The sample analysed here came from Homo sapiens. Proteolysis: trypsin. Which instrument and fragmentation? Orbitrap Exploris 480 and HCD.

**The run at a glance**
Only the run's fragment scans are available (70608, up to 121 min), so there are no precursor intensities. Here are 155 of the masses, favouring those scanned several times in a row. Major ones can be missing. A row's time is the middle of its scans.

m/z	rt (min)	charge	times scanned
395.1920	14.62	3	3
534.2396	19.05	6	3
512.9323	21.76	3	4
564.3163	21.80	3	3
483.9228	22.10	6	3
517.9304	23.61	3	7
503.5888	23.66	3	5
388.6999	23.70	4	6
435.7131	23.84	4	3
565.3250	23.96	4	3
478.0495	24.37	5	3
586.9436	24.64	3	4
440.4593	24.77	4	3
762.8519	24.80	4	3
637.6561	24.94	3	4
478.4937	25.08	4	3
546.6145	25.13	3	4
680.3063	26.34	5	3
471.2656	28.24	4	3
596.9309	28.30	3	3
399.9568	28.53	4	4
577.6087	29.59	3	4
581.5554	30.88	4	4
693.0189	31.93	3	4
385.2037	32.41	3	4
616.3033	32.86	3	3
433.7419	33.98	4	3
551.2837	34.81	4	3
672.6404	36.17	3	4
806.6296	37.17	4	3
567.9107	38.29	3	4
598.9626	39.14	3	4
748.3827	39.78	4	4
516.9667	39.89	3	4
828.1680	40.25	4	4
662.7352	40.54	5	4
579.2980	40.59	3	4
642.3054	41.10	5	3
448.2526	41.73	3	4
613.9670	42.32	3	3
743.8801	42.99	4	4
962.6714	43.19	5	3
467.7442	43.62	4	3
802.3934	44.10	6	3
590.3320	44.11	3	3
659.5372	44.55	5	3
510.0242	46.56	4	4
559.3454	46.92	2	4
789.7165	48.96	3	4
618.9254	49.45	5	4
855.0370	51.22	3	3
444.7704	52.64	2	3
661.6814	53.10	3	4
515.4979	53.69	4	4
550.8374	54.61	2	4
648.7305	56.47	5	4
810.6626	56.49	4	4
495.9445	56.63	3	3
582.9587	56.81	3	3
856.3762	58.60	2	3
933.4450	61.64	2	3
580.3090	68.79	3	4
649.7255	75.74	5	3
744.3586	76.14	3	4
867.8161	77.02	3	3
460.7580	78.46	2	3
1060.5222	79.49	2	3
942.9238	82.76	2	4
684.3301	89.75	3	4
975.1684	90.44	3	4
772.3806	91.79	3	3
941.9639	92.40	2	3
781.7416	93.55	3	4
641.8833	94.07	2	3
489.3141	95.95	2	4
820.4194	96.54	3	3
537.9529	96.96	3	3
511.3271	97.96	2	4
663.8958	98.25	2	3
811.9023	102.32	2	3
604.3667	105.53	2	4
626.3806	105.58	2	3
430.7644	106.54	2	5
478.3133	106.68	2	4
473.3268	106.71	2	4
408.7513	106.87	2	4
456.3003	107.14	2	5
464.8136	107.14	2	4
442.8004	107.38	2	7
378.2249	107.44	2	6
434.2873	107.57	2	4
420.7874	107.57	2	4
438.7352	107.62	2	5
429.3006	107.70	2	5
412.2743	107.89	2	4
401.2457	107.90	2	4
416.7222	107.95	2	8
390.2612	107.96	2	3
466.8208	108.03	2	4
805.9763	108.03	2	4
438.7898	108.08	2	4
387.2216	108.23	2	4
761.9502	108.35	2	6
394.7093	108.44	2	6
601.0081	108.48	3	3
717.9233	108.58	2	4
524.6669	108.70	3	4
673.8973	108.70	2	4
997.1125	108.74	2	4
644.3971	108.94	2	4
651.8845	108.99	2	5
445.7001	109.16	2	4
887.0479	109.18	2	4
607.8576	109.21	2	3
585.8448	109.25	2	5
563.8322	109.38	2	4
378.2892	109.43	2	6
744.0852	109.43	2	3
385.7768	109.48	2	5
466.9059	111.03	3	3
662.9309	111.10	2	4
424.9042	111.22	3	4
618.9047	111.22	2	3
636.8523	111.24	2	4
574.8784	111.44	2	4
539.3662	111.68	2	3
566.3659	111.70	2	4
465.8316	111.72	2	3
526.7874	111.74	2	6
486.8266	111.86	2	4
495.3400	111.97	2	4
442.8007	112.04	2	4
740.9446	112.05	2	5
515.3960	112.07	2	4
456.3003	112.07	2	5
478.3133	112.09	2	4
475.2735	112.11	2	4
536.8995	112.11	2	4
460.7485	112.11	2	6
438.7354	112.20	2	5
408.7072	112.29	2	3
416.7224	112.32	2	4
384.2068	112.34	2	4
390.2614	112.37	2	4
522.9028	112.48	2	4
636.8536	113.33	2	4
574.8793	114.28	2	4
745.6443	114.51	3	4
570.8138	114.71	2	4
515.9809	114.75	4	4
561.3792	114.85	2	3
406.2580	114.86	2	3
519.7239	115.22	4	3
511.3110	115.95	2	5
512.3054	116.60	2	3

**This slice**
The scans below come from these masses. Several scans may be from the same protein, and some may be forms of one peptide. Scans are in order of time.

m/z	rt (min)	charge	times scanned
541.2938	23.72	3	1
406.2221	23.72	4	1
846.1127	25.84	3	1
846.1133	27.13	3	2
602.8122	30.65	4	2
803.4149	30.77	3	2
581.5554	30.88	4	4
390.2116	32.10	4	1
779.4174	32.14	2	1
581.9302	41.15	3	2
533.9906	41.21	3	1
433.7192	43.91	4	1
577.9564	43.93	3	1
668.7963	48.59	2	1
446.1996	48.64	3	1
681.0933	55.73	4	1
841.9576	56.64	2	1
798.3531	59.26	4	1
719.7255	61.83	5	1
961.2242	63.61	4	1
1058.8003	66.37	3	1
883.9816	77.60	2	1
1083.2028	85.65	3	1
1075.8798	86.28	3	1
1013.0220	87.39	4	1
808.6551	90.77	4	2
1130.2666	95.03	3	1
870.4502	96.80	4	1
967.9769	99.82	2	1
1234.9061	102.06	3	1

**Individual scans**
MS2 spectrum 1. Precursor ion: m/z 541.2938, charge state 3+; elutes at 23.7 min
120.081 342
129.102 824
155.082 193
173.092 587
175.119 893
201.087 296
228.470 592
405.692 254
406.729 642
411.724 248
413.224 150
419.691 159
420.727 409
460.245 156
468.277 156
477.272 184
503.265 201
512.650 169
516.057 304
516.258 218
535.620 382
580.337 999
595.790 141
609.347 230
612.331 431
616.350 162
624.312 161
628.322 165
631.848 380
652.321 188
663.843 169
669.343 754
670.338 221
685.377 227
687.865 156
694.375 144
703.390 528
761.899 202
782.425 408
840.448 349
Annotation:
120.081 immonium F
175.119 y_1
411.724 b_7-H2O²⁺
413.224 y_3
420.727 b_7²⁺
460.245 y_7²⁺
477.272 b_8²⁺
503.265 b_4
535.620 p-NH3³⁺
616.350 b_5
652.321 y_5-NH3
669.343 y_5
685.377 b_6-H2O
703.390 b_6
782.425 y_6
840.448 b_7
Proposed peptide: AFRQLSHLQQHTR
Reliability: very strong
From: Zinc finger protein 384 (ZNF384, Q8TF68)

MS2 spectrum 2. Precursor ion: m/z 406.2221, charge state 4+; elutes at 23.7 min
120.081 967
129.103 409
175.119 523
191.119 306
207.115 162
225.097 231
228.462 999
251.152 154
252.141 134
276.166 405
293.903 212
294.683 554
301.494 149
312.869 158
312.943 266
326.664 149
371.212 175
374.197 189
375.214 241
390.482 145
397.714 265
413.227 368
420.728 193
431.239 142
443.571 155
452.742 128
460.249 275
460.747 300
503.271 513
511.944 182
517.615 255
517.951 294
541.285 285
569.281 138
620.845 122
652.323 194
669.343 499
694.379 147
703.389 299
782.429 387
Same neutral mass as scan 1, in a different charge state and at about the same time. Shared peaks include that scan's b_4, b_6, b_7²⁺, y_1, y_3, y_5, y_6 and y_7²⁺.
Annotation:
120.081 immonium F
175.119 y_1
191.119 a_2
207.115 y_3²⁺
225.097 int SH
251.152 int HL
252.141 b_4²⁺
276.166 y_2
326.664 y_5-NH3²⁺
375.214 b_3
413.227 y_3
420.728 b_7²⁺
460.249 y_7²⁺
460.747 y_7²⁺ 13C
503.271 b_4
517.615 y_12³⁺
517.951 y_12³⁺ 13C
541.285 y_4
652.323 y_5-NH3
669.343 y_5
703.389 b_6
782.429 y_6
Proposed peptide: AFRQLSHLQQHTR
Reliability: very strong
From: Zinc finger protein 384 (ZNF384, Q8TF68)

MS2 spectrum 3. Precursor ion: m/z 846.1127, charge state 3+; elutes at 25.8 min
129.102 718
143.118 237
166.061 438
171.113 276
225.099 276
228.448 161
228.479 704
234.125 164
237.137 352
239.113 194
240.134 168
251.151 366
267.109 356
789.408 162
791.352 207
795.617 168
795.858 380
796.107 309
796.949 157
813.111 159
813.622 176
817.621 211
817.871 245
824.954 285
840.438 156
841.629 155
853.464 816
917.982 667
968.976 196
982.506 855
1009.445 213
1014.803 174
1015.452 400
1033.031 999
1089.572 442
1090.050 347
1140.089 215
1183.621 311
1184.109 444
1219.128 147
Annotation:
129.102 y_1-H2O
143.118 a_2
171.113 b_2
240.134 b_3-H2O
789.408 y_26³⁺
824.954 y_19²⁺
840.438 p-NH3³⁺
853.464 y_20²⁺
917.982 y_21²⁺
982.506 y_22²⁺
1033.031 y_23²⁺
1089.572 y_24²⁺
1140.089 y_25²⁺
1183.621 y_26²⁺
1219.128 y_27²⁺
Proposed peptide: VASTLTEEGGGGGGGGGSVAPKPPRGRK
Reliability: strong
From: Zinc finger protein 384 (ZNF384, Q8TF68)

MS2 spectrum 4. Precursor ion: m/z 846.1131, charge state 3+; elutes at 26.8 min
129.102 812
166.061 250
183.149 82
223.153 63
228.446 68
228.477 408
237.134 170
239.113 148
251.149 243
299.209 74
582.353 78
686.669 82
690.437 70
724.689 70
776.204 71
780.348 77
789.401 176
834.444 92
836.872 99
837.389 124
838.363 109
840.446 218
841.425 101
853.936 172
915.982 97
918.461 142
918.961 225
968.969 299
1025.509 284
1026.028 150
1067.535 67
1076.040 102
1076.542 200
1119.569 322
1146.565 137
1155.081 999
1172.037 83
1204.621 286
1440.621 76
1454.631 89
Annotation:
299.209 b_3
582.353 y_5
789.401 y_19²⁺
840.446 p-NH3³⁺
853.936 y_20²⁺
918.461 y_21²⁺
918.961 y_21²⁺ 13C
968.969 y_22²⁺
1025.509 y_23²⁺
1067.535 y_24-NH3²⁺
1076.040 y_24²⁺
1076.542 y_24²⁺ 13C
1119.569 y_25²⁺
1146.565 y_26-NH3²⁺
1155.081 y_26²⁺
1204.621 y_27²⁺
Proposed peptide: KVASTLTEEGGGGGGGGGSVAPKPPRGR
Reliability: strong
From: Zinc finger protein 384 (ZNF384, Q8TF68)

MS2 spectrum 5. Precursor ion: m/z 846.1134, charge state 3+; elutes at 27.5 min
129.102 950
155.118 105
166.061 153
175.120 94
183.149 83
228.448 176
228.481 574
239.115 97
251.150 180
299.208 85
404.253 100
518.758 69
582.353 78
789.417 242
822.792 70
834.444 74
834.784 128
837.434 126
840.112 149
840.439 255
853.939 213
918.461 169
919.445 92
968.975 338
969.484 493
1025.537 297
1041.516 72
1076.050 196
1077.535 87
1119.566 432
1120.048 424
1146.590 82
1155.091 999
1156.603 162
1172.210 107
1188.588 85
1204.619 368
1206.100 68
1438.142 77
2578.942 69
The same precursor as scan 4. Shared peaks include that scan's y_5, y_19²⁺, y_20²⁺, y_21²⁺, y_24²⁺, y_25²⁺, y_26²⁺ and y_27²⁺.
Annotation:
175.120 y_1
299.208 b_3
404.253 y_7²⁺
582.353 y_5
789.417 y_19²⁺
840.112 p-H2O³⁺
840.439 p-NH3³⁺
853.939 y_20²⁺
918.461 y_21²⁺
969.484 b_23-NH3²⁺
1076.050 y_24²⁺
1119.566 y_25²⁺
1155.091 y_26²⁺
1204.619 y_27²⁺
Proposed peptide: KVASTLTEEGGGGGGGGGSVAPKPPRGR
Reliability: strong
From: Zinc finger protein 384 (ZNF384, Q8TF68)

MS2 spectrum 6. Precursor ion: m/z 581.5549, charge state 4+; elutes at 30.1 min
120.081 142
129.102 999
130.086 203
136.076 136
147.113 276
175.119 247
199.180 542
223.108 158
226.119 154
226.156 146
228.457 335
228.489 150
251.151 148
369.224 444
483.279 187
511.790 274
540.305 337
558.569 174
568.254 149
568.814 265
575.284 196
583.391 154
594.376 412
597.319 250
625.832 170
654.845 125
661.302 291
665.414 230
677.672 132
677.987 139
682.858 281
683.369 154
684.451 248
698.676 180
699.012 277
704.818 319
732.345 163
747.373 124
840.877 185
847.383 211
Relative to scan 5, the neutral mass is about 213.13 Da lighter. Recurring here: that scan's y_1. Moved by the same mass, divided by the ion's charge: that scan's y_5 to 369.224 (y_3 here), y_19²⁺ to 682.858 (y_17²⁺ here), y_20²⁺ to 747.373 (y_18²⁺ here).
Annotation:
175.119 y_1
369.224 y_3
483.279 y_10²⁺
511.790 y_11²⁺
540.305 y_12²⁺
568.814 y_13²⁺
575.284 y_20³⁺
594.376 y_5
597.319 y_14²⁺
625.832 y_15²⁺
665.414 y_6
682.858 y_17²⁺
747.373 y_18²⁺
Proposed peptide: KVASTLTEEGGGGGGGGGSVAPKPPR
Reliability: very strong
From: Zinc finger protein 384 (ZNF384, Q8TF68)

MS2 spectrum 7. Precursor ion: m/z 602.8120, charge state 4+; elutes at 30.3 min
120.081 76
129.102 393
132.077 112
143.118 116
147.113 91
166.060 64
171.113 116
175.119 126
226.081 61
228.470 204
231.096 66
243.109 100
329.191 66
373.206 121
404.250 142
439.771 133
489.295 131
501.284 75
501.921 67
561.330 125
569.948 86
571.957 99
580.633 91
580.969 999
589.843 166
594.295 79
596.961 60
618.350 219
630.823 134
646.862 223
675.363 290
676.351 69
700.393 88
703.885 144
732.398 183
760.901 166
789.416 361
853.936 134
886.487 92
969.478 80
Compared with scan 3, this peptide measures about 128.10 Da lighter. Recurring here: that scan's b_2. Shifted by that mass, divided by the ion's charge: that scan's y_19²⁺ to 760.901 (y_18²⁺ here), y_20²⁺ to 789.416 (y_19²⁺ here), y_21²⁺ to 853.936 (y_20²⁺ here).
Annotation:
143.118 a_2
171.113 b_2
175.119 y_1
231.096 int TE
373.206 int ASTL
404.250 y_7²⁺
439.771 y_8²⁺
489.295 y_9²⁺
561.330 y_11²⁺
589.843 y_12²⁺
618.350 y_13²⁺
646.862 y_14²⁺
675.363 y_15²⁺
703.885 y_16²⁺
732.398 y_17²⁺
760.901 y_18²⁺
789.416 y_19²⁺
853.936 y_20²⁺
Proposed peptide: VASTLTEEGGGGGGGGGSVAPKPPRGR
Reliability: very strong
From: Zinc finger protein 384 (ZNF384, Q8TF68)

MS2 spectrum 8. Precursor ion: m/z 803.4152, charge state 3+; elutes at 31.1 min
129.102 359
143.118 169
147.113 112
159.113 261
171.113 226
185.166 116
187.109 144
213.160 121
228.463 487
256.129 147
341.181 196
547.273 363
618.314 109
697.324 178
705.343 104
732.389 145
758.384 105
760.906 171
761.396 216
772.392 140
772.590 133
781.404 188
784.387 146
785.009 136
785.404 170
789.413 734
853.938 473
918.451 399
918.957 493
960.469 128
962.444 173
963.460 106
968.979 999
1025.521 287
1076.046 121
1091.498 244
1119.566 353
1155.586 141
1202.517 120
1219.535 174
The same neutral mass as scan 7, at another charge. Shared peaks include that scan's b_2, y_17²⁺, y_18²⁺, y_19²⁺ and y_20²⁺.
Annotation:
143.118 a_2
159.113 int SV-CO
171.113 b_2
187.109 int SV
341.181 b_4-H2O
732.389 y_17²⁺
760.906 y_18²⁺
789.413 y_19²⁺
853.938 y_20²⁺
918.451 y_21²⁺
918.957 y_21²⁺ 13C
960.469 y_22-NH3²⁺
968.979 y_22²⁺
1025.521 y_23²⁺
1076.046 y_24²⁺
1119.566 y_25²⁺
Proposed peptide: VASTLTEEGGGGGGGGGSVAPKPPRGR
Reliability: strong
From: Zinc finger protein 384 (ZNF384, Q8TF68)

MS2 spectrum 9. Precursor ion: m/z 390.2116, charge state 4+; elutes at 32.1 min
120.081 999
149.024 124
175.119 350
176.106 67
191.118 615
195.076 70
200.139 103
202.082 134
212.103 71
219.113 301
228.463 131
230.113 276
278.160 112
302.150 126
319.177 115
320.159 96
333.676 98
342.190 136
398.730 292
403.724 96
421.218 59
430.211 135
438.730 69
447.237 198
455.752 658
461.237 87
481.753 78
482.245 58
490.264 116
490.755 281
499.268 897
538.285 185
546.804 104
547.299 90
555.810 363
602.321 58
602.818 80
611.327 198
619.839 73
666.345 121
Annotation:
120.081 immonium F
175.119 y_1
191.118 a_2
202.082 int SN
212.103 int TQ-H2O
219.113 b_2
228.463 y_5³⁺
230.113 int TQ
278.160 y_4²⁺
302.150 b_3-H2O
320.159 b_3
333.676 y_5-NH3²⁺
342.190 y_5²⁺
398.730 y_6²⁺
430.211 b_4-H2O
455.752 y_7²⁺
490.264 y_8-H2O²⁺
490.755 y_8-NH3²⁺
499.268 y_8²⁺
538.285 y_4-NH3
546.804 y_9-H2O²⁺
547.299 y_9-NH3²⁺
555.810 y_9²⁺
611.327 y_10-NH3²⁺
619.839 y_10²⁺
666.345 y_5-NH3
Proposed peptide: AFTQLSNLQSHRR
Reliability: very strong
From: Zinc finger protein 384 (ZNF384, Q8TF68)

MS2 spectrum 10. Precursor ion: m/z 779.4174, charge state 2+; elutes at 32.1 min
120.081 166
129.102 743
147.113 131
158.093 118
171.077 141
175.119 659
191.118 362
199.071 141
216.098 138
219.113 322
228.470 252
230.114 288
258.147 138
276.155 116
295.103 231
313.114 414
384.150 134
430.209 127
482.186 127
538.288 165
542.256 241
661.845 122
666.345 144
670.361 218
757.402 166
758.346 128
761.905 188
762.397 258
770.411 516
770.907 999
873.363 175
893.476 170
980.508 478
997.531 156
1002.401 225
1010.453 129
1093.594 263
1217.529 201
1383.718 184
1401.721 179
Annotation:
120.081 immonium F
158.093 y_1-NH3
175.119 y_1
191.118 a_2
216.098 int QS
219.113 b_2
230.114 int TQ
430.209 b_4-H2O
538.288 y_4-NH3
661.845 y_11-NH3²⁺
666.345 y_5-NH3
670.361 y_11²⁺
770.411 p-H2O²⁺
770.907 p-NH3²⁺
893.476 y_7-NH3
980.508 y_8-NH3
997.531 y_8
1093.594 y_9-NH3
1383.718 b_12
Proposed peptide: AFTQLSNLQSHRR
Reliability: strong
From: Zinc finger protein 384 (ZNF384, Q8TF68)

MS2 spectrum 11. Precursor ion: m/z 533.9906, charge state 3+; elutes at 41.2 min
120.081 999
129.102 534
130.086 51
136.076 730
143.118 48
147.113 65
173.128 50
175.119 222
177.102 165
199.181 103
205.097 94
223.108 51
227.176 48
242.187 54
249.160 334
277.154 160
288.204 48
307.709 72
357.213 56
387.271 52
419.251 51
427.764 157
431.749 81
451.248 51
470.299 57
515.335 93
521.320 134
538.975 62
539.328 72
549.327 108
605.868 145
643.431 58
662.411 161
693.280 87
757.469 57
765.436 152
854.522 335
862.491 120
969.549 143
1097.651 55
Annotation:
136.076 immonium Y
175.119 y_1
199.181 int LI-CO
227.176 int LI
242.187 int LK
249.160 a_2
277.154 b_2
288.204 y_2
357.213 int LKD
387.271 y_3
419.251 y_7-NH3²⁺
427.764 y_7²⁺
470.299 int ILKD
515.335 y_4
549.327 y_9²⁺
605.868 y_10²⁺
643.431 y_5
662.411 y_11²⁺
757.469 y_6
854.522 y_7
969.549 y_8
1097.651 y_9
Proposed peptide: YLILKDPNKQVIR
Reliability: very strong
From: Eukaryotic translation initiation factor 3 subunit D (EIF3D, O15371)

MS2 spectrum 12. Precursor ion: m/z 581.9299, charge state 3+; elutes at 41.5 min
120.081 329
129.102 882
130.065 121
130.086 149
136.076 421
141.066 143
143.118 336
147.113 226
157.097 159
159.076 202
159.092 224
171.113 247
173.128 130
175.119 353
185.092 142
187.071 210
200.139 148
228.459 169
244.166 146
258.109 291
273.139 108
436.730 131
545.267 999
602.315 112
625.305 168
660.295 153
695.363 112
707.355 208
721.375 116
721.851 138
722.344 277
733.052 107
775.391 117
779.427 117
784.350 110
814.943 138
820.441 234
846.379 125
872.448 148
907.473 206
Annotation:
143.118 a_2
159.092 immonium W
171.113 b_2
175.119 y_1
200.139 a_3
258.109 int GEA
273.139 y_5²⁺
545.267 y_5
660.295 y_6
846.379 y_7
Proposed peptide: LGGEAHSM(+15.99)VWDPSGER
Reliability: strong
From: Aladin (AAAS, Q9NRG9)

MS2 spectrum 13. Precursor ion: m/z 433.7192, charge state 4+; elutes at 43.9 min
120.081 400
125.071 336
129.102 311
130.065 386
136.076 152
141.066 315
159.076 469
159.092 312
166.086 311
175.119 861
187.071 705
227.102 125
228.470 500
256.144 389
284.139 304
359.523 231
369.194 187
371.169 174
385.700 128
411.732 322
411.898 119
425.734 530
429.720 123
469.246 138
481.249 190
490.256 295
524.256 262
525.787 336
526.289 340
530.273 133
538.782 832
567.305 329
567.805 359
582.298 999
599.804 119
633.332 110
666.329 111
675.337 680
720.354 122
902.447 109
Annotation:
159.076 a_2
159.092 immonium W
175.119 y_1
187.071 b_2
227.102 int PE
256.144 int PW-CO
284.139 int PW
359.523 y_9³⁺
369.194 y_6²⁺
371.169 int PWS
425.734 y_7²⁺
481.249 y_8-H2O²⁺
490.256 y_8²⁺
524.256 y_4
530.273 y_9-NH3²⁺
538.782 y_9²⁺
582.298 y_10²⁺
666.329 y_11-H2O²⁺
675.337 y_11²⁺
720.354 y_6-NH3
Proposed peptide: GEVPWSPELGRPHDR
Reliability: very strong
From: Zinc finger protein 263 (ZNF263, O14978)

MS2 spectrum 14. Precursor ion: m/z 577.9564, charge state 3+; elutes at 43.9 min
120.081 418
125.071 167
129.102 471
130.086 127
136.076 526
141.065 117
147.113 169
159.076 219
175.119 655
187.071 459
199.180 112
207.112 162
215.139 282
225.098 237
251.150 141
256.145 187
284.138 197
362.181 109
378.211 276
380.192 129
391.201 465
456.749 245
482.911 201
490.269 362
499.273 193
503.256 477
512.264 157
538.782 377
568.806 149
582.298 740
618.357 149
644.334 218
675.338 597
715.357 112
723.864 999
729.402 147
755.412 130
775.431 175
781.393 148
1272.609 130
The same neutral mass as scan 13, in a different charge state and at about the same time. The peaks in common include that scan's b_2, y_1, y_9²⁺, y_10²⁺ and y_11²⁺.
Annotation:
159.076 a_2
175.119 y_1
187.071 b_2
482.911 y_12³⁺
538.782 y_9²⁺
582.298 y_10²⁺
675.338 y_11²⁺
715.357 y_12-NH3²⁺
723.864 y_12²⁺
Proposed peptide: GEVPWSPELGRPHDR
Reliability: strong
From: Zinc finger protein 263 (ZNF263, O14978)

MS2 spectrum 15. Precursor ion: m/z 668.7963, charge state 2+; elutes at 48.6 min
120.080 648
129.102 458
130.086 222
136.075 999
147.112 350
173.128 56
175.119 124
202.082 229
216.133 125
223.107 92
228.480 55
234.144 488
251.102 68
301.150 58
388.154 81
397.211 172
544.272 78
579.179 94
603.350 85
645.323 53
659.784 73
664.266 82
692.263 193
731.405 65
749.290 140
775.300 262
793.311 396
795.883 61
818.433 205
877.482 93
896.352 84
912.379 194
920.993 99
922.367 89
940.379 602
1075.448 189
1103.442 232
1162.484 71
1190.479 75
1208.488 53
Annotation:
120.080 immonium F
129.102 y_1-H2O
130.086 y_1-NH3
136.075 immonium Y
147.112 y_1
216.133 y_2-H2O
223.107 int YS-CO
234.144 y_2
251.102 int YS
388.154 b_7-H2O²⁺
397.211 y_3
544.272 y_4
579.179 b_5
645.323 y_5
659.784 p-H2O²⁺
664.266 a_6
692.263 b_6
775.300 b_7-H2O
793.311 b_7
912.379 a_8
922.367 b_8-H2O
940.379 b_8
1075.448 a_9
1103.442 b_9
1162.484 a_10
1190.479 b_10
Proposed peptide: CRM(+15.99)CS(-18.01)LTFYSK
Reliability: strong
From: Zinc finger protein 384 (ZNF384, Q8TF68)

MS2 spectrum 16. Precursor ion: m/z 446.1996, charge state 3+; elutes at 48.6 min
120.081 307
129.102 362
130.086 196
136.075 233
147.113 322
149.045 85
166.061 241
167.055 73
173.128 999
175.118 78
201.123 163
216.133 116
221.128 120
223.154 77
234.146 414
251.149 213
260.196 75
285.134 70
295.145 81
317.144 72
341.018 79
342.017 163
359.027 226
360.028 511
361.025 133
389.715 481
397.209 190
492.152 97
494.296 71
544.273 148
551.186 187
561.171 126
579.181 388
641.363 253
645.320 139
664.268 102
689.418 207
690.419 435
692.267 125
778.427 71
Same neutral mass as scan 15, in a different charge state and at about the same time. Shared peaks include scan 15's b_5, b_6, y_1, y_2, y_3, y_4 and y_5.
Annotation:
120.081 immonium F
129.102 y_1-H2O
130.086 y_1-NH3
136.075 immonium Y
147.113 y_1
216.133 y_2-H2O
234.146 y_2
397.209 y_3
492.152 b_4-H2O
544.273 y_4
551.186 a_5
561.171 b_5-H2O
579.181 b_5
645.320 y_5
664.268 a_6
692.267 b_6
Proposed peptide: CRM(+15.99)CS(-18.01)LTFYSK
Reliability: weak
From: Zinc finger protein 384 (ZNF384, Q8TF68), if the peptide is right

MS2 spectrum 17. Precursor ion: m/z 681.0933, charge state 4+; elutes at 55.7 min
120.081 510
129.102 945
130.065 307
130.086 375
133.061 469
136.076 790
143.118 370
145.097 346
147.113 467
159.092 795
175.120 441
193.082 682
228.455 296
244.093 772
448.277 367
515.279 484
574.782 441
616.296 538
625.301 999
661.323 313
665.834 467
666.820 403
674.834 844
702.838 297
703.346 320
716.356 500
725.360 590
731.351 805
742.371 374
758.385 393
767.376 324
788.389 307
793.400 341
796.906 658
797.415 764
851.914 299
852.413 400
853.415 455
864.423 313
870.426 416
Annotation:
145.097 a_2
193.082 y_2
574.782 b_10²⁺
616.296 b_11-H2O²⁺
625.301 b_11²⁺
665.834 b_12-H2O²⁺
674.834 b_12²⁺
716.356 b_13-H2O²⁺
725.360 b_13²⁺
742.371 y_7
767.376 b_14-NH3²⁺
852.413 y_8-H2O
870.426 y_8
Proposed peptide: TAEHHKDICLTVTTSTIQVEHLASS
Reliability: strong
From: Zinc finger protein 384 (ZNF384, Q8TF68)

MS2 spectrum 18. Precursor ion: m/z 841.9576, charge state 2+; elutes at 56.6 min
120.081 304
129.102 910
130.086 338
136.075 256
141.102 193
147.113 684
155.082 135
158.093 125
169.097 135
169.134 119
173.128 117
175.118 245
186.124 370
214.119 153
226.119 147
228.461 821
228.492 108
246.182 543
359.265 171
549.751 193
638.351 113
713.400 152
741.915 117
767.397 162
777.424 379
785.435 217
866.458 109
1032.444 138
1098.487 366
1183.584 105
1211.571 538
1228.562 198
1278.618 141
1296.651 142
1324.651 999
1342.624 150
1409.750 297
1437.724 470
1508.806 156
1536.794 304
Annotation:
129.102 y_1-H2O
130.086 y_1-NH3
147.113 y_1
155.082 int GP
246.182 y_2
359.265 y_3
549.751 b_11²⁺
713.400 y_13²⁺
741.915 y_14²⁺
785.435 y_15²⁺
1098.487 b_11
1211.571 b_12
1296.651 a_13
1324.651 b_13
1437.724 b_14
1508.806 a_15
1536.794 b_15
Proposed peptide: (+42.01)-ASGPGSQEREGLLIVK
Reliability: very strong
From: Zinc finger protein 263 (ZNF263, O14978)

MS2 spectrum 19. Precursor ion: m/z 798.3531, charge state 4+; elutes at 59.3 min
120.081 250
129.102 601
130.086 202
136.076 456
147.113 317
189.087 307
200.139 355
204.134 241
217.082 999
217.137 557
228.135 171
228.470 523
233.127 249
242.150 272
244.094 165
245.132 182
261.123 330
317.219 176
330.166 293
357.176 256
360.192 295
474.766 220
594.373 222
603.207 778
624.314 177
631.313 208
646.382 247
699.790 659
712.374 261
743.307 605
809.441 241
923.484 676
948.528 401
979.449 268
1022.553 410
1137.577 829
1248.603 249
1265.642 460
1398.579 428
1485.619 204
Annotation:
129.102 y_1-H2O
130.086 y_1-NH3
136.076 immonium Y
147.113 y_1
204.134 y_2
217.137 a_2
245.132 b_2
360.192 int PYV
603.207 int PEM(+15.99)ND
631.313 b_6
699.790 y_12²⁺
712.374 y_6
743.307 y_13²⁺
979.449 y_17²⁺
1398.579 y_12
1485.619 y_13
Proposed peptide: MLESGLPEM(+15.99)NDPYVLSPEDDDDHQKDGK
Reliability: strong
From: Zinc finger protein 384 (ZNF384, Q8TF68)
Likely co-fragmented peptide: SEIQDVNYSLEAVK [z=2] - b_2 217.082, y_3 317.219, b_3 330.166, y_6 646.382, y_7 809.441, y_8 923.484, y_9 1022.553, y_10 1137.577, y_11 1265.642

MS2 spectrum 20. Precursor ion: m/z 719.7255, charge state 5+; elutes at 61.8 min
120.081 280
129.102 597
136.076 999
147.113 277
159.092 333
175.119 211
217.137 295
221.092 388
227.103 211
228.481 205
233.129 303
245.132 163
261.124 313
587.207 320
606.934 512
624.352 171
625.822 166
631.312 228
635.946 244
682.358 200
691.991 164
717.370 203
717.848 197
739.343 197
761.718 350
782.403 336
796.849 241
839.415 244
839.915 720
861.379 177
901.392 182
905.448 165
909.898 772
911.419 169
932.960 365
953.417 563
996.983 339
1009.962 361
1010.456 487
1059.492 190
Annotation:
136.076 immonium Y
175.119 y_1
217.137 a_2
227.103 int PE
233.129 int PY-CO
245.132 b_2
261.124 int PY
606.934 y_15³⁺
624.352 y_5
631.312 b_6
635.946 y_16³⁺
739.343 y_12²⁺
796.849 y_13²⁺
861.379 y_14²⁺
901.392 y_15-NH3²⁺
909.898 y_15²⁺
953.417 y_16²⁺
1009.962 y_17²⁺
1010.456 y_17²⁺ 13C
1059.492 y_18²⁺
Proposed peptide: MLESGLPEMNDPYVLSPEDDDDHQKDGKTYR
Reliability: strong
From: Zinc finger protein 384 (ZNF384, Q8TF68)

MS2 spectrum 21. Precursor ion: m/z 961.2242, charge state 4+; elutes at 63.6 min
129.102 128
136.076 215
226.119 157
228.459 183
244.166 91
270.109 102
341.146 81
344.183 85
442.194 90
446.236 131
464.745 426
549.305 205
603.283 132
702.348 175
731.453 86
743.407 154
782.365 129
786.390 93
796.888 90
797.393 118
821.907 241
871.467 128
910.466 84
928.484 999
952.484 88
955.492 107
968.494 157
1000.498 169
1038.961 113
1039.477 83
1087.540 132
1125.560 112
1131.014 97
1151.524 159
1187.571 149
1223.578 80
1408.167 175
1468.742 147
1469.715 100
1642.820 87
Annotation:
129.102 y_1-H2O
136.076 immonium Y
244.166 a_3
442.194 int PSQE
446.236 y_5
464.745 y_10²⁺
743.407 b_7
796.888 b_14²⁺
797.393 b_14²⁺ 13C
871.467 b_8
910.466 y_10-H2O
928.484 y_10
1000.498 b_9
1087.540 b_10
1125.560 y_22²⁺
1131.014 b_20²⁺
1187.571 b_21²⁺
1223.578 y_24-NH3²⁺
1408.167 b_25²⁺
1468.742 y_15
Proposed peptide: ALSRDTVQESYENVDSLESHIPSQEVPGTQVGQGGK
Reliability: strong
From: Zinc finger protein 263 (ZNF263, O14978)

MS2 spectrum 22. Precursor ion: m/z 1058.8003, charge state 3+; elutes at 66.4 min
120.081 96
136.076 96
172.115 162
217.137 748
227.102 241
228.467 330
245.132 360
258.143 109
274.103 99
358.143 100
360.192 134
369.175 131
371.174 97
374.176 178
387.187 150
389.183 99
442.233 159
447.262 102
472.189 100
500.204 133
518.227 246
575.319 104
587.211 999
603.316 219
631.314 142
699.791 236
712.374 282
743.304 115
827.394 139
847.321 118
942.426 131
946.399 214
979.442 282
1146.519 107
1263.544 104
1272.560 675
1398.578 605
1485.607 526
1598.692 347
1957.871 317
Relative to scan 19, this peptide measures about 16.00 Da lighter. The peaks in common include that scan's b_2, b_6, y_6, y_12, y_12²⁺, y_13, y_13²⁺ and y_17²⁺.
Annotation:
136.076 immonium Y
217.137 a_2
227.102 int PE
245.132 b_2
258.143 int SGL
274.103 int ESG
358.143 int PEM
360.192 int PYV
374.176 b_3
387.187 int LESG
447.262 y_4
472.189 int PEMN
518.227 b_5
575.319 y_5
587.211 int PEMND
603.316 a_6
631.314 b_6
699.791 y_12²⁺
712.374 y_6
743.304 y_13²⁺
827.394 y_7
942.426 y_8
979.442 y_17²⁺
1263.544 y_22-H2O²⁺
1398.578 y_12
1485.607 y_13
1598.692 y_14
1957.871 y_17
Proposed peptide: MLESGLPEMNDPYVLSPEDDDDHQKDGK
Reliability: strong
From: Zinc finger protein 384 (ZNF384, Q8TF68)

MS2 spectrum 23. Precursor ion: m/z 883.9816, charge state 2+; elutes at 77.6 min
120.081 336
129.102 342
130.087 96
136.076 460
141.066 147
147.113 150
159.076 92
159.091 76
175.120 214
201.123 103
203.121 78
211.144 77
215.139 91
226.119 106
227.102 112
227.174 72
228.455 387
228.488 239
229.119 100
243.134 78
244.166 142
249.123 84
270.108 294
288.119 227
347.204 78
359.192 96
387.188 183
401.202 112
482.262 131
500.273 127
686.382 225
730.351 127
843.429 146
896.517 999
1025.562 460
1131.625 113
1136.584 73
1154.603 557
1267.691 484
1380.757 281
Annotation:
141.066 b_2-H2O
159.076 b_2
175.120 y_1
201.123 int EV-CO
211.144 int PL
215.139 int LE-CO
227.102 int EP
227.174 int LL
229.119 int EV
243.134 int LE
270.108 b_3-H2O
288.119 b_3
347.204 y_3
359.192 a_4
387.188 b_4
482.262 b_5-H2O
500.273 b_5
686.382 y_6
896.517 y_8
1025.562 y_9
1136.584 y_10-H2O
1154.603 y_10
1267.691 y_11
Proposed peptide: GTEVLLEEPLPLETAR
Reliability: very strong
From: Zinc finger protein 263 (ZNF263, O14978)

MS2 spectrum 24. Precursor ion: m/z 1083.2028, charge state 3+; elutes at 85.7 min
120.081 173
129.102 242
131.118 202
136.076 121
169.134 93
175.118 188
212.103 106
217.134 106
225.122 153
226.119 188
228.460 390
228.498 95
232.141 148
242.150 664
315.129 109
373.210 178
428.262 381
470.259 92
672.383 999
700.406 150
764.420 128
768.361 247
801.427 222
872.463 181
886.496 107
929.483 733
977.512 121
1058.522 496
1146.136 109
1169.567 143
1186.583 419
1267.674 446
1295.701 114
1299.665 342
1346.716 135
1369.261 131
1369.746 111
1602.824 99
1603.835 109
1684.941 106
Annotation:
129.102 y_1-H2O
225.122 b_2-NH3
242.150 b_2
373.210 y_3
470.259 b_4
700.406 y_6
886.496 y_8
1346.716 y_12
Proposed peptide: LQIDPVMAETLQM(+15.99)SQAEMSELSVAQKPEK
Reliability: very weak
Other candidates: LQIDPVM(+15.99)AETLQMSQAEMSELSVAQKPEK [very weak]
From: Isoform 4 of Zinc finger CCCH domain-containing protein 14 (ZC3H14, Q6PJT7-4) (or a close relative), if the peptide is right

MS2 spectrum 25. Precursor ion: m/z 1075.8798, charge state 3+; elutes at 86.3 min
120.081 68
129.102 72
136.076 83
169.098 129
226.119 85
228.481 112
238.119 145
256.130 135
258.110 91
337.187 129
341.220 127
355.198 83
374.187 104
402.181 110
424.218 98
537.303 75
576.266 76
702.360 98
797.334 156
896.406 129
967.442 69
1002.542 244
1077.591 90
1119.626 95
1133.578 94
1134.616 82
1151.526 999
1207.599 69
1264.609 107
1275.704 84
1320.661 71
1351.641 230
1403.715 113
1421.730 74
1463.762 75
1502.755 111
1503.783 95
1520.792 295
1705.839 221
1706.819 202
Annotation:
129.102 y_1-H2O
136.076 immonium Y
169.098 int AP
238.119 int PAS-H2O
256.130 int PAS
355.198 int VPAS
374.187 a_5
402.181 b_5
576.266 y_11²⁺
702.360 b_14-H2O²⁺
797.334 y_7
896.406 b_9
967.442 y_9
1151.526 y_11
1207.599 b_12
1264.609 y_12
1351.641 y_13
1403.715 b_14-H2O
1421.730 b_14
1520.792 b_15
1705.839 y_17
Proposed peptide: GCGLAPPHYPTLLTVPASVSLPSGISMDTESK
Reliability: strong
From: Zinc finger protein 384 (ZNF384, Q8TF68)

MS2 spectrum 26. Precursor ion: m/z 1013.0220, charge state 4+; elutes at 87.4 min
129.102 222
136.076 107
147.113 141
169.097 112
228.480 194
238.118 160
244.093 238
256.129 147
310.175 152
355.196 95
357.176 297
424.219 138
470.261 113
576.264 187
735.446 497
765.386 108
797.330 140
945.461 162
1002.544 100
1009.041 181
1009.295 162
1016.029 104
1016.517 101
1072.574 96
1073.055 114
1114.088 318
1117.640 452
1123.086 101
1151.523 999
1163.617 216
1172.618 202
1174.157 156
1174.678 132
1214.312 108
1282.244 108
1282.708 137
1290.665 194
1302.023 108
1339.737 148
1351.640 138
Against scan 25, this peptide measures about 823.44 Da heavier. Shared peaks include scan 25's y_7, y_11, y_11²⁺ and y_13.
Annotation:
129.102 y_1-H2O
136.076 immonium Y
147.113 y_1
169.097 int AP
238.118 int PAS-H2O
244.093 b_2
256.129 int PAS
355.196 int PEK
357.176 b_3
470.261 b_4
576.264 y_11²⁺
797.330 y_7
1016.029 b_19²⁺
1072.574 b_20²⁺
1114.088 b_21-H2O²⁺
1123.086 b_21²⁺
1151.523 y_11
1163.617 b_22-H2O²⁺
1172.618 b_22²⁺
1351.640 y_13
Proposed peptide: DQLLPEKGCGLAPPHYPTLLTVPASVSLPSGISMDTESK
Reliability: strong
From: Zinc finger protein 384 (ZNF384, Q8TF68)

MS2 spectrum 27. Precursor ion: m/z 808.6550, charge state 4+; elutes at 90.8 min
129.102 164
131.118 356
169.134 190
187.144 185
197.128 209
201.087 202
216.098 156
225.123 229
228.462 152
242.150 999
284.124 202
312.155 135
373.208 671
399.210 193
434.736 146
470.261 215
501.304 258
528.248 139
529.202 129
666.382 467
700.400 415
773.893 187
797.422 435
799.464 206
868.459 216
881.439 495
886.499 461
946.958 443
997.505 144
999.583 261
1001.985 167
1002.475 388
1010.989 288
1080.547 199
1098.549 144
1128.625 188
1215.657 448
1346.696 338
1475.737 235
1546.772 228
Annotation:
129.102 y_1-H2O
169.134 int PV-CO
197.128 int PV
201.087 int AE
216.098 int SQ
225.123 b_2-NH3
242.150 b_2
312.155 int DPV
373.208 y_3
470.261 b_4
501.304 y_4
528.248 int PVMAE
666.382 b_6
700.400 y_6
773.893 y_14²⁺
797.422 b_7
799.464 y_7
868.459 b_8
881.439 y_16²⁺
886.499 y_8
946.958 y_17²⁺
997.505 b_9
999.583 y_9
1001.985 y_18-H2O²⁺
1002.475 y_18-NH3²⁺
1010.989 y_18²⁺
1080.547 b_10-H2O
1098.549 b_10
1128.625 y_10
1215.657 y_11
1346.696 y_12
1475.737 y_13
1546.772 y_14
Proposed peptide: LQIDPVMAETLQMSQAEMSELSVAQKPEK
Reliability: very strong
From: Isoform 4 of Zinc finger CCCH domain-containing protein 14 (ZC3H14, Q6PJT7-4) (or a close relative)

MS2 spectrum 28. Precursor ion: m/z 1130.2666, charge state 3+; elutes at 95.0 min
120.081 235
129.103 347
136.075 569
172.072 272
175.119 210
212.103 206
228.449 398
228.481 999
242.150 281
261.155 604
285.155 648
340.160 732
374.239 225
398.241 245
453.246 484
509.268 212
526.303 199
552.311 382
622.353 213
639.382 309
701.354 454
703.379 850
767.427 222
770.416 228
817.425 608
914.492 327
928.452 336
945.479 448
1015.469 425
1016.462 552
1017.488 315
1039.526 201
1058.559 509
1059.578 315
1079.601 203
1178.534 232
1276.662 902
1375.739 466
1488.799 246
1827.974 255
Annotation: none made
Proposed peptide: no reliable match

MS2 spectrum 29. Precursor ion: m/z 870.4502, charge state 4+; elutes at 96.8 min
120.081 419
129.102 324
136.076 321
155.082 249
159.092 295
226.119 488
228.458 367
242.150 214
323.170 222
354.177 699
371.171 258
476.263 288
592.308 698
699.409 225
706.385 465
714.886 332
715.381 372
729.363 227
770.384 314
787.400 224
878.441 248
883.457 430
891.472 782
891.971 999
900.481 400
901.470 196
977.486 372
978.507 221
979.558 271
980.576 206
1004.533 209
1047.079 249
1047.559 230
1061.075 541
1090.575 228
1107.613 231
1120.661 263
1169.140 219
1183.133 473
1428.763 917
Annotation:
120.081 immonium F
129.102 y_1-H2O
226.119 int PGA
354.177 int QPQ
592.308 y_5
699.409 int PVFELL
714.886 y_12²⁺
715.381 y_12²⁺ 13C
729.363 y_6
787.400 b_7
883.457 b_8-NH3
891.472 y_16²⁺
891.971 y_16²⁺ 13C
900.481 b_8
977.486 y_8
1090.575 y_9
1428.763 y_12
Proposed peptide: NSPVFELLPCGIIQGEPGAQPQLITFHPSFNK
Reliability: strong
From: Aladin (AAAS, Q9NRG9)

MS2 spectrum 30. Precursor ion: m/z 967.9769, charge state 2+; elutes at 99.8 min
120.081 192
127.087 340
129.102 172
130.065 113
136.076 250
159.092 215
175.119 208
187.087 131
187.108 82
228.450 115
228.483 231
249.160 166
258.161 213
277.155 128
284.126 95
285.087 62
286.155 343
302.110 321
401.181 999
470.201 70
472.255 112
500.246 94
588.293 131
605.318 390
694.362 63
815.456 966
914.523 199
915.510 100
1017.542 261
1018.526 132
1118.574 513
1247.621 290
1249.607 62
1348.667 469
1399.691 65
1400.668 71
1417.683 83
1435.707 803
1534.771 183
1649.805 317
Annotation:
120.081 immonium F
159.092 immonium W
175.119 y_1
187.108 int VS
258.161 a_2
286.155 b_2
302.110 int WD
401.181 b_3
472.255 a_4
500.246 b_4
588.293 y_4-NH3
605.318 y_4
815.456 y_6
914.523 y_7
1017.542 y_8
1118.574 y_9
1247.621 y_10
1348.667 y_11
1417.683 y_12-H2O
1435.707 y_12
1534.771 y_13
1649.805 y_14
Proposed peptide: VWDVSTETCVPLPWFR
Reliability: very strong
From: Aladin (AAAS, Q9NRG9)

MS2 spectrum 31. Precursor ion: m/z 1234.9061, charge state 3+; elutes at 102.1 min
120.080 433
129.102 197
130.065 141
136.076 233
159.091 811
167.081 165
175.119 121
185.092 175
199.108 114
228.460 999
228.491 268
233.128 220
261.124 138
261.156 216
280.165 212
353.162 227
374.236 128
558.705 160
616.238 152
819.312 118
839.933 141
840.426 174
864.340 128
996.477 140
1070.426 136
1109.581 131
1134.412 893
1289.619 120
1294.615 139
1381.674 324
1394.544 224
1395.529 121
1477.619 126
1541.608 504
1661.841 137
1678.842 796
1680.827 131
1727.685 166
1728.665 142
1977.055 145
Annotation:
120.080 immonium F
129.102 y_1-H2O
136.076 immonium Y
159.091 immonium W
167.081 int PS-H2O
185.092 int PS
199.108 int PT
233.128 int PY-CO
261.124 int PY
261.156 y_2
374.236 y_3
558.705 b_9-H2O²⁺
616.238 b_10²⁺
819.312 b_6
839.933 y_15²⁺
864.340 b_13²⁺
996.477 y_8
1109.581 y_9
1134.412 b_9
1381.674 y_12
1394.544 b_11
1541.608 b_12
1661.841 y_15-NH3
1678.842 y_15
1727.685 b_13
Proposed peptide: (+42.01)-M(+15.99)EESHFNSNPYFWPSIPTVSGQIENTMFINK
Reliability: strong
From: Zinc finger protein 384 (ZNF384, Q8TF68)

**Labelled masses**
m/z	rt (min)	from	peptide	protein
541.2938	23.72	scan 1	AFRQLSHLQQHTR	ZNF384
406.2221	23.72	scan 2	AFRQLSHLQQHTR	ZNF384
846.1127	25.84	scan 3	VASTLTEEGGGGGGGGGSVAPKPPRGRK	ZNF384
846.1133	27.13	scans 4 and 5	KVASTLTEEGGGGGGGGGSVAPKPPRGR	ZNF384
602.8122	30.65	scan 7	VASTLTEEGGGGGGGGGSVAPKPPRGR	ZNF384
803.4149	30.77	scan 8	VASTLTEEGGGGGGGGGSVAPKPPRGR	ZNF384
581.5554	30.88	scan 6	KVASTLTEEGGGGGGGGGSVAPKPPR	ZNF384
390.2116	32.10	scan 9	AFTQLSNLQSHRR	ZNF384
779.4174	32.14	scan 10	AFTQLSNLQSHRR	ZNF384
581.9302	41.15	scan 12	LGGEAHSM(+15.99)VWDPSGER	AAAS
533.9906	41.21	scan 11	YLILKDPNKQVIR	EIF3D
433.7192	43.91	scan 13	GEVPWSPELGRPHDR	ZNF263
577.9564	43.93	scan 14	GEVPWSPELGRPHDR	ZNF263
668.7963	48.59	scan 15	CRM(+15.99)CS(-18.01)LTFYSK	ZNF384
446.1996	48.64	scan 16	CRM(+15.99)CS(-18.01)LTFYSK (uncertain)	ZNF384, if the peptide is right
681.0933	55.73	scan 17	TAEHHKDICLTVTTSTIQVEHLASS	ZNF384
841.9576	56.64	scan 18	(+42.01)-ASGPGSQEREGLLIVK	ZNF263
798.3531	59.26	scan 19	MLESGLPEM(+15.99)NDPYVLSPEDDDDHQKDGK	ZNF384
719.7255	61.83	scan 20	MLESGLPEMNDPYVLSPEDDDDHQKDGKTYR	ZNF384
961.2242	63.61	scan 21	ALSRDTVQESYENVDSLESHIPSQEVPGTQVGQGGK	ZNF263
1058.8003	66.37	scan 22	MLESGLPEMNDPYVLSPEDDDDHQKDGK	ZNF384
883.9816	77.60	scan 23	GTEVLLEEPLPLETAR	ZNF263
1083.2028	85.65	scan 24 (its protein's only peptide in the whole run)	LQIDPVMAETLQM(+15.99)SQAEMSELSVAQKPEK (only a guess)	ZC3H14 (or a close relative), if the peptide is right (rests on one peptide)
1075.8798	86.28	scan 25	GCGLAPPHYPTLLTVPASVSLPSGISMDTESK	ZNF384
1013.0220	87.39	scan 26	DQLLPEKGCGLAPPHYPTLLTVPASVSLPSGISMDTESK	ZNF384
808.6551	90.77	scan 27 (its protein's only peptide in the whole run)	LQIDPVMAETLQMSQAEMSELSVAQKPEK	ZC3H14 (or a close relative) (rests on one peptide)
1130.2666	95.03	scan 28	unassigned	-
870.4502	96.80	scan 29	NSPVFELLPCGIIQGEPGAQPQLITFHPSFNK	AAAS
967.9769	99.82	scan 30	VWDVSTETCVPLPWFR	AAAS
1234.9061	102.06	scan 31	(+42.01)-M(+15.99)EESHFNSNPYFWPSIPTVSGQIENTMFINK	ZNF384

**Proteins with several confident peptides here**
- Scans 1, 2, 3, 4, 5, 6, 7, 8, 9, 10, 15, 17, 19, 20, 22, 25, 26 and 31: 13 peptides of Zinc finger protein 384 (ZNF384, Q8TF68). These scans cover residues 1-31, 34-72, 167-195, 199-240, 353-365, 383-395 and 553-577 of its 577 residues. Scan 16 may belong here too.
- Scans 12, 29 and 30: 3 peptides of Aladin (AAAS, Q9NRG9). These scans cover residues 271-286, 395-410 and 435-466 of its 546 residues.
- Scans 13, 14, 18, 21 and 23: 4 peptides of Zinc finger protein 263 (ZNF263, O14978). These scans cover residues 2-17, 136-151, 240-275 and 326-340 of its 683 residues.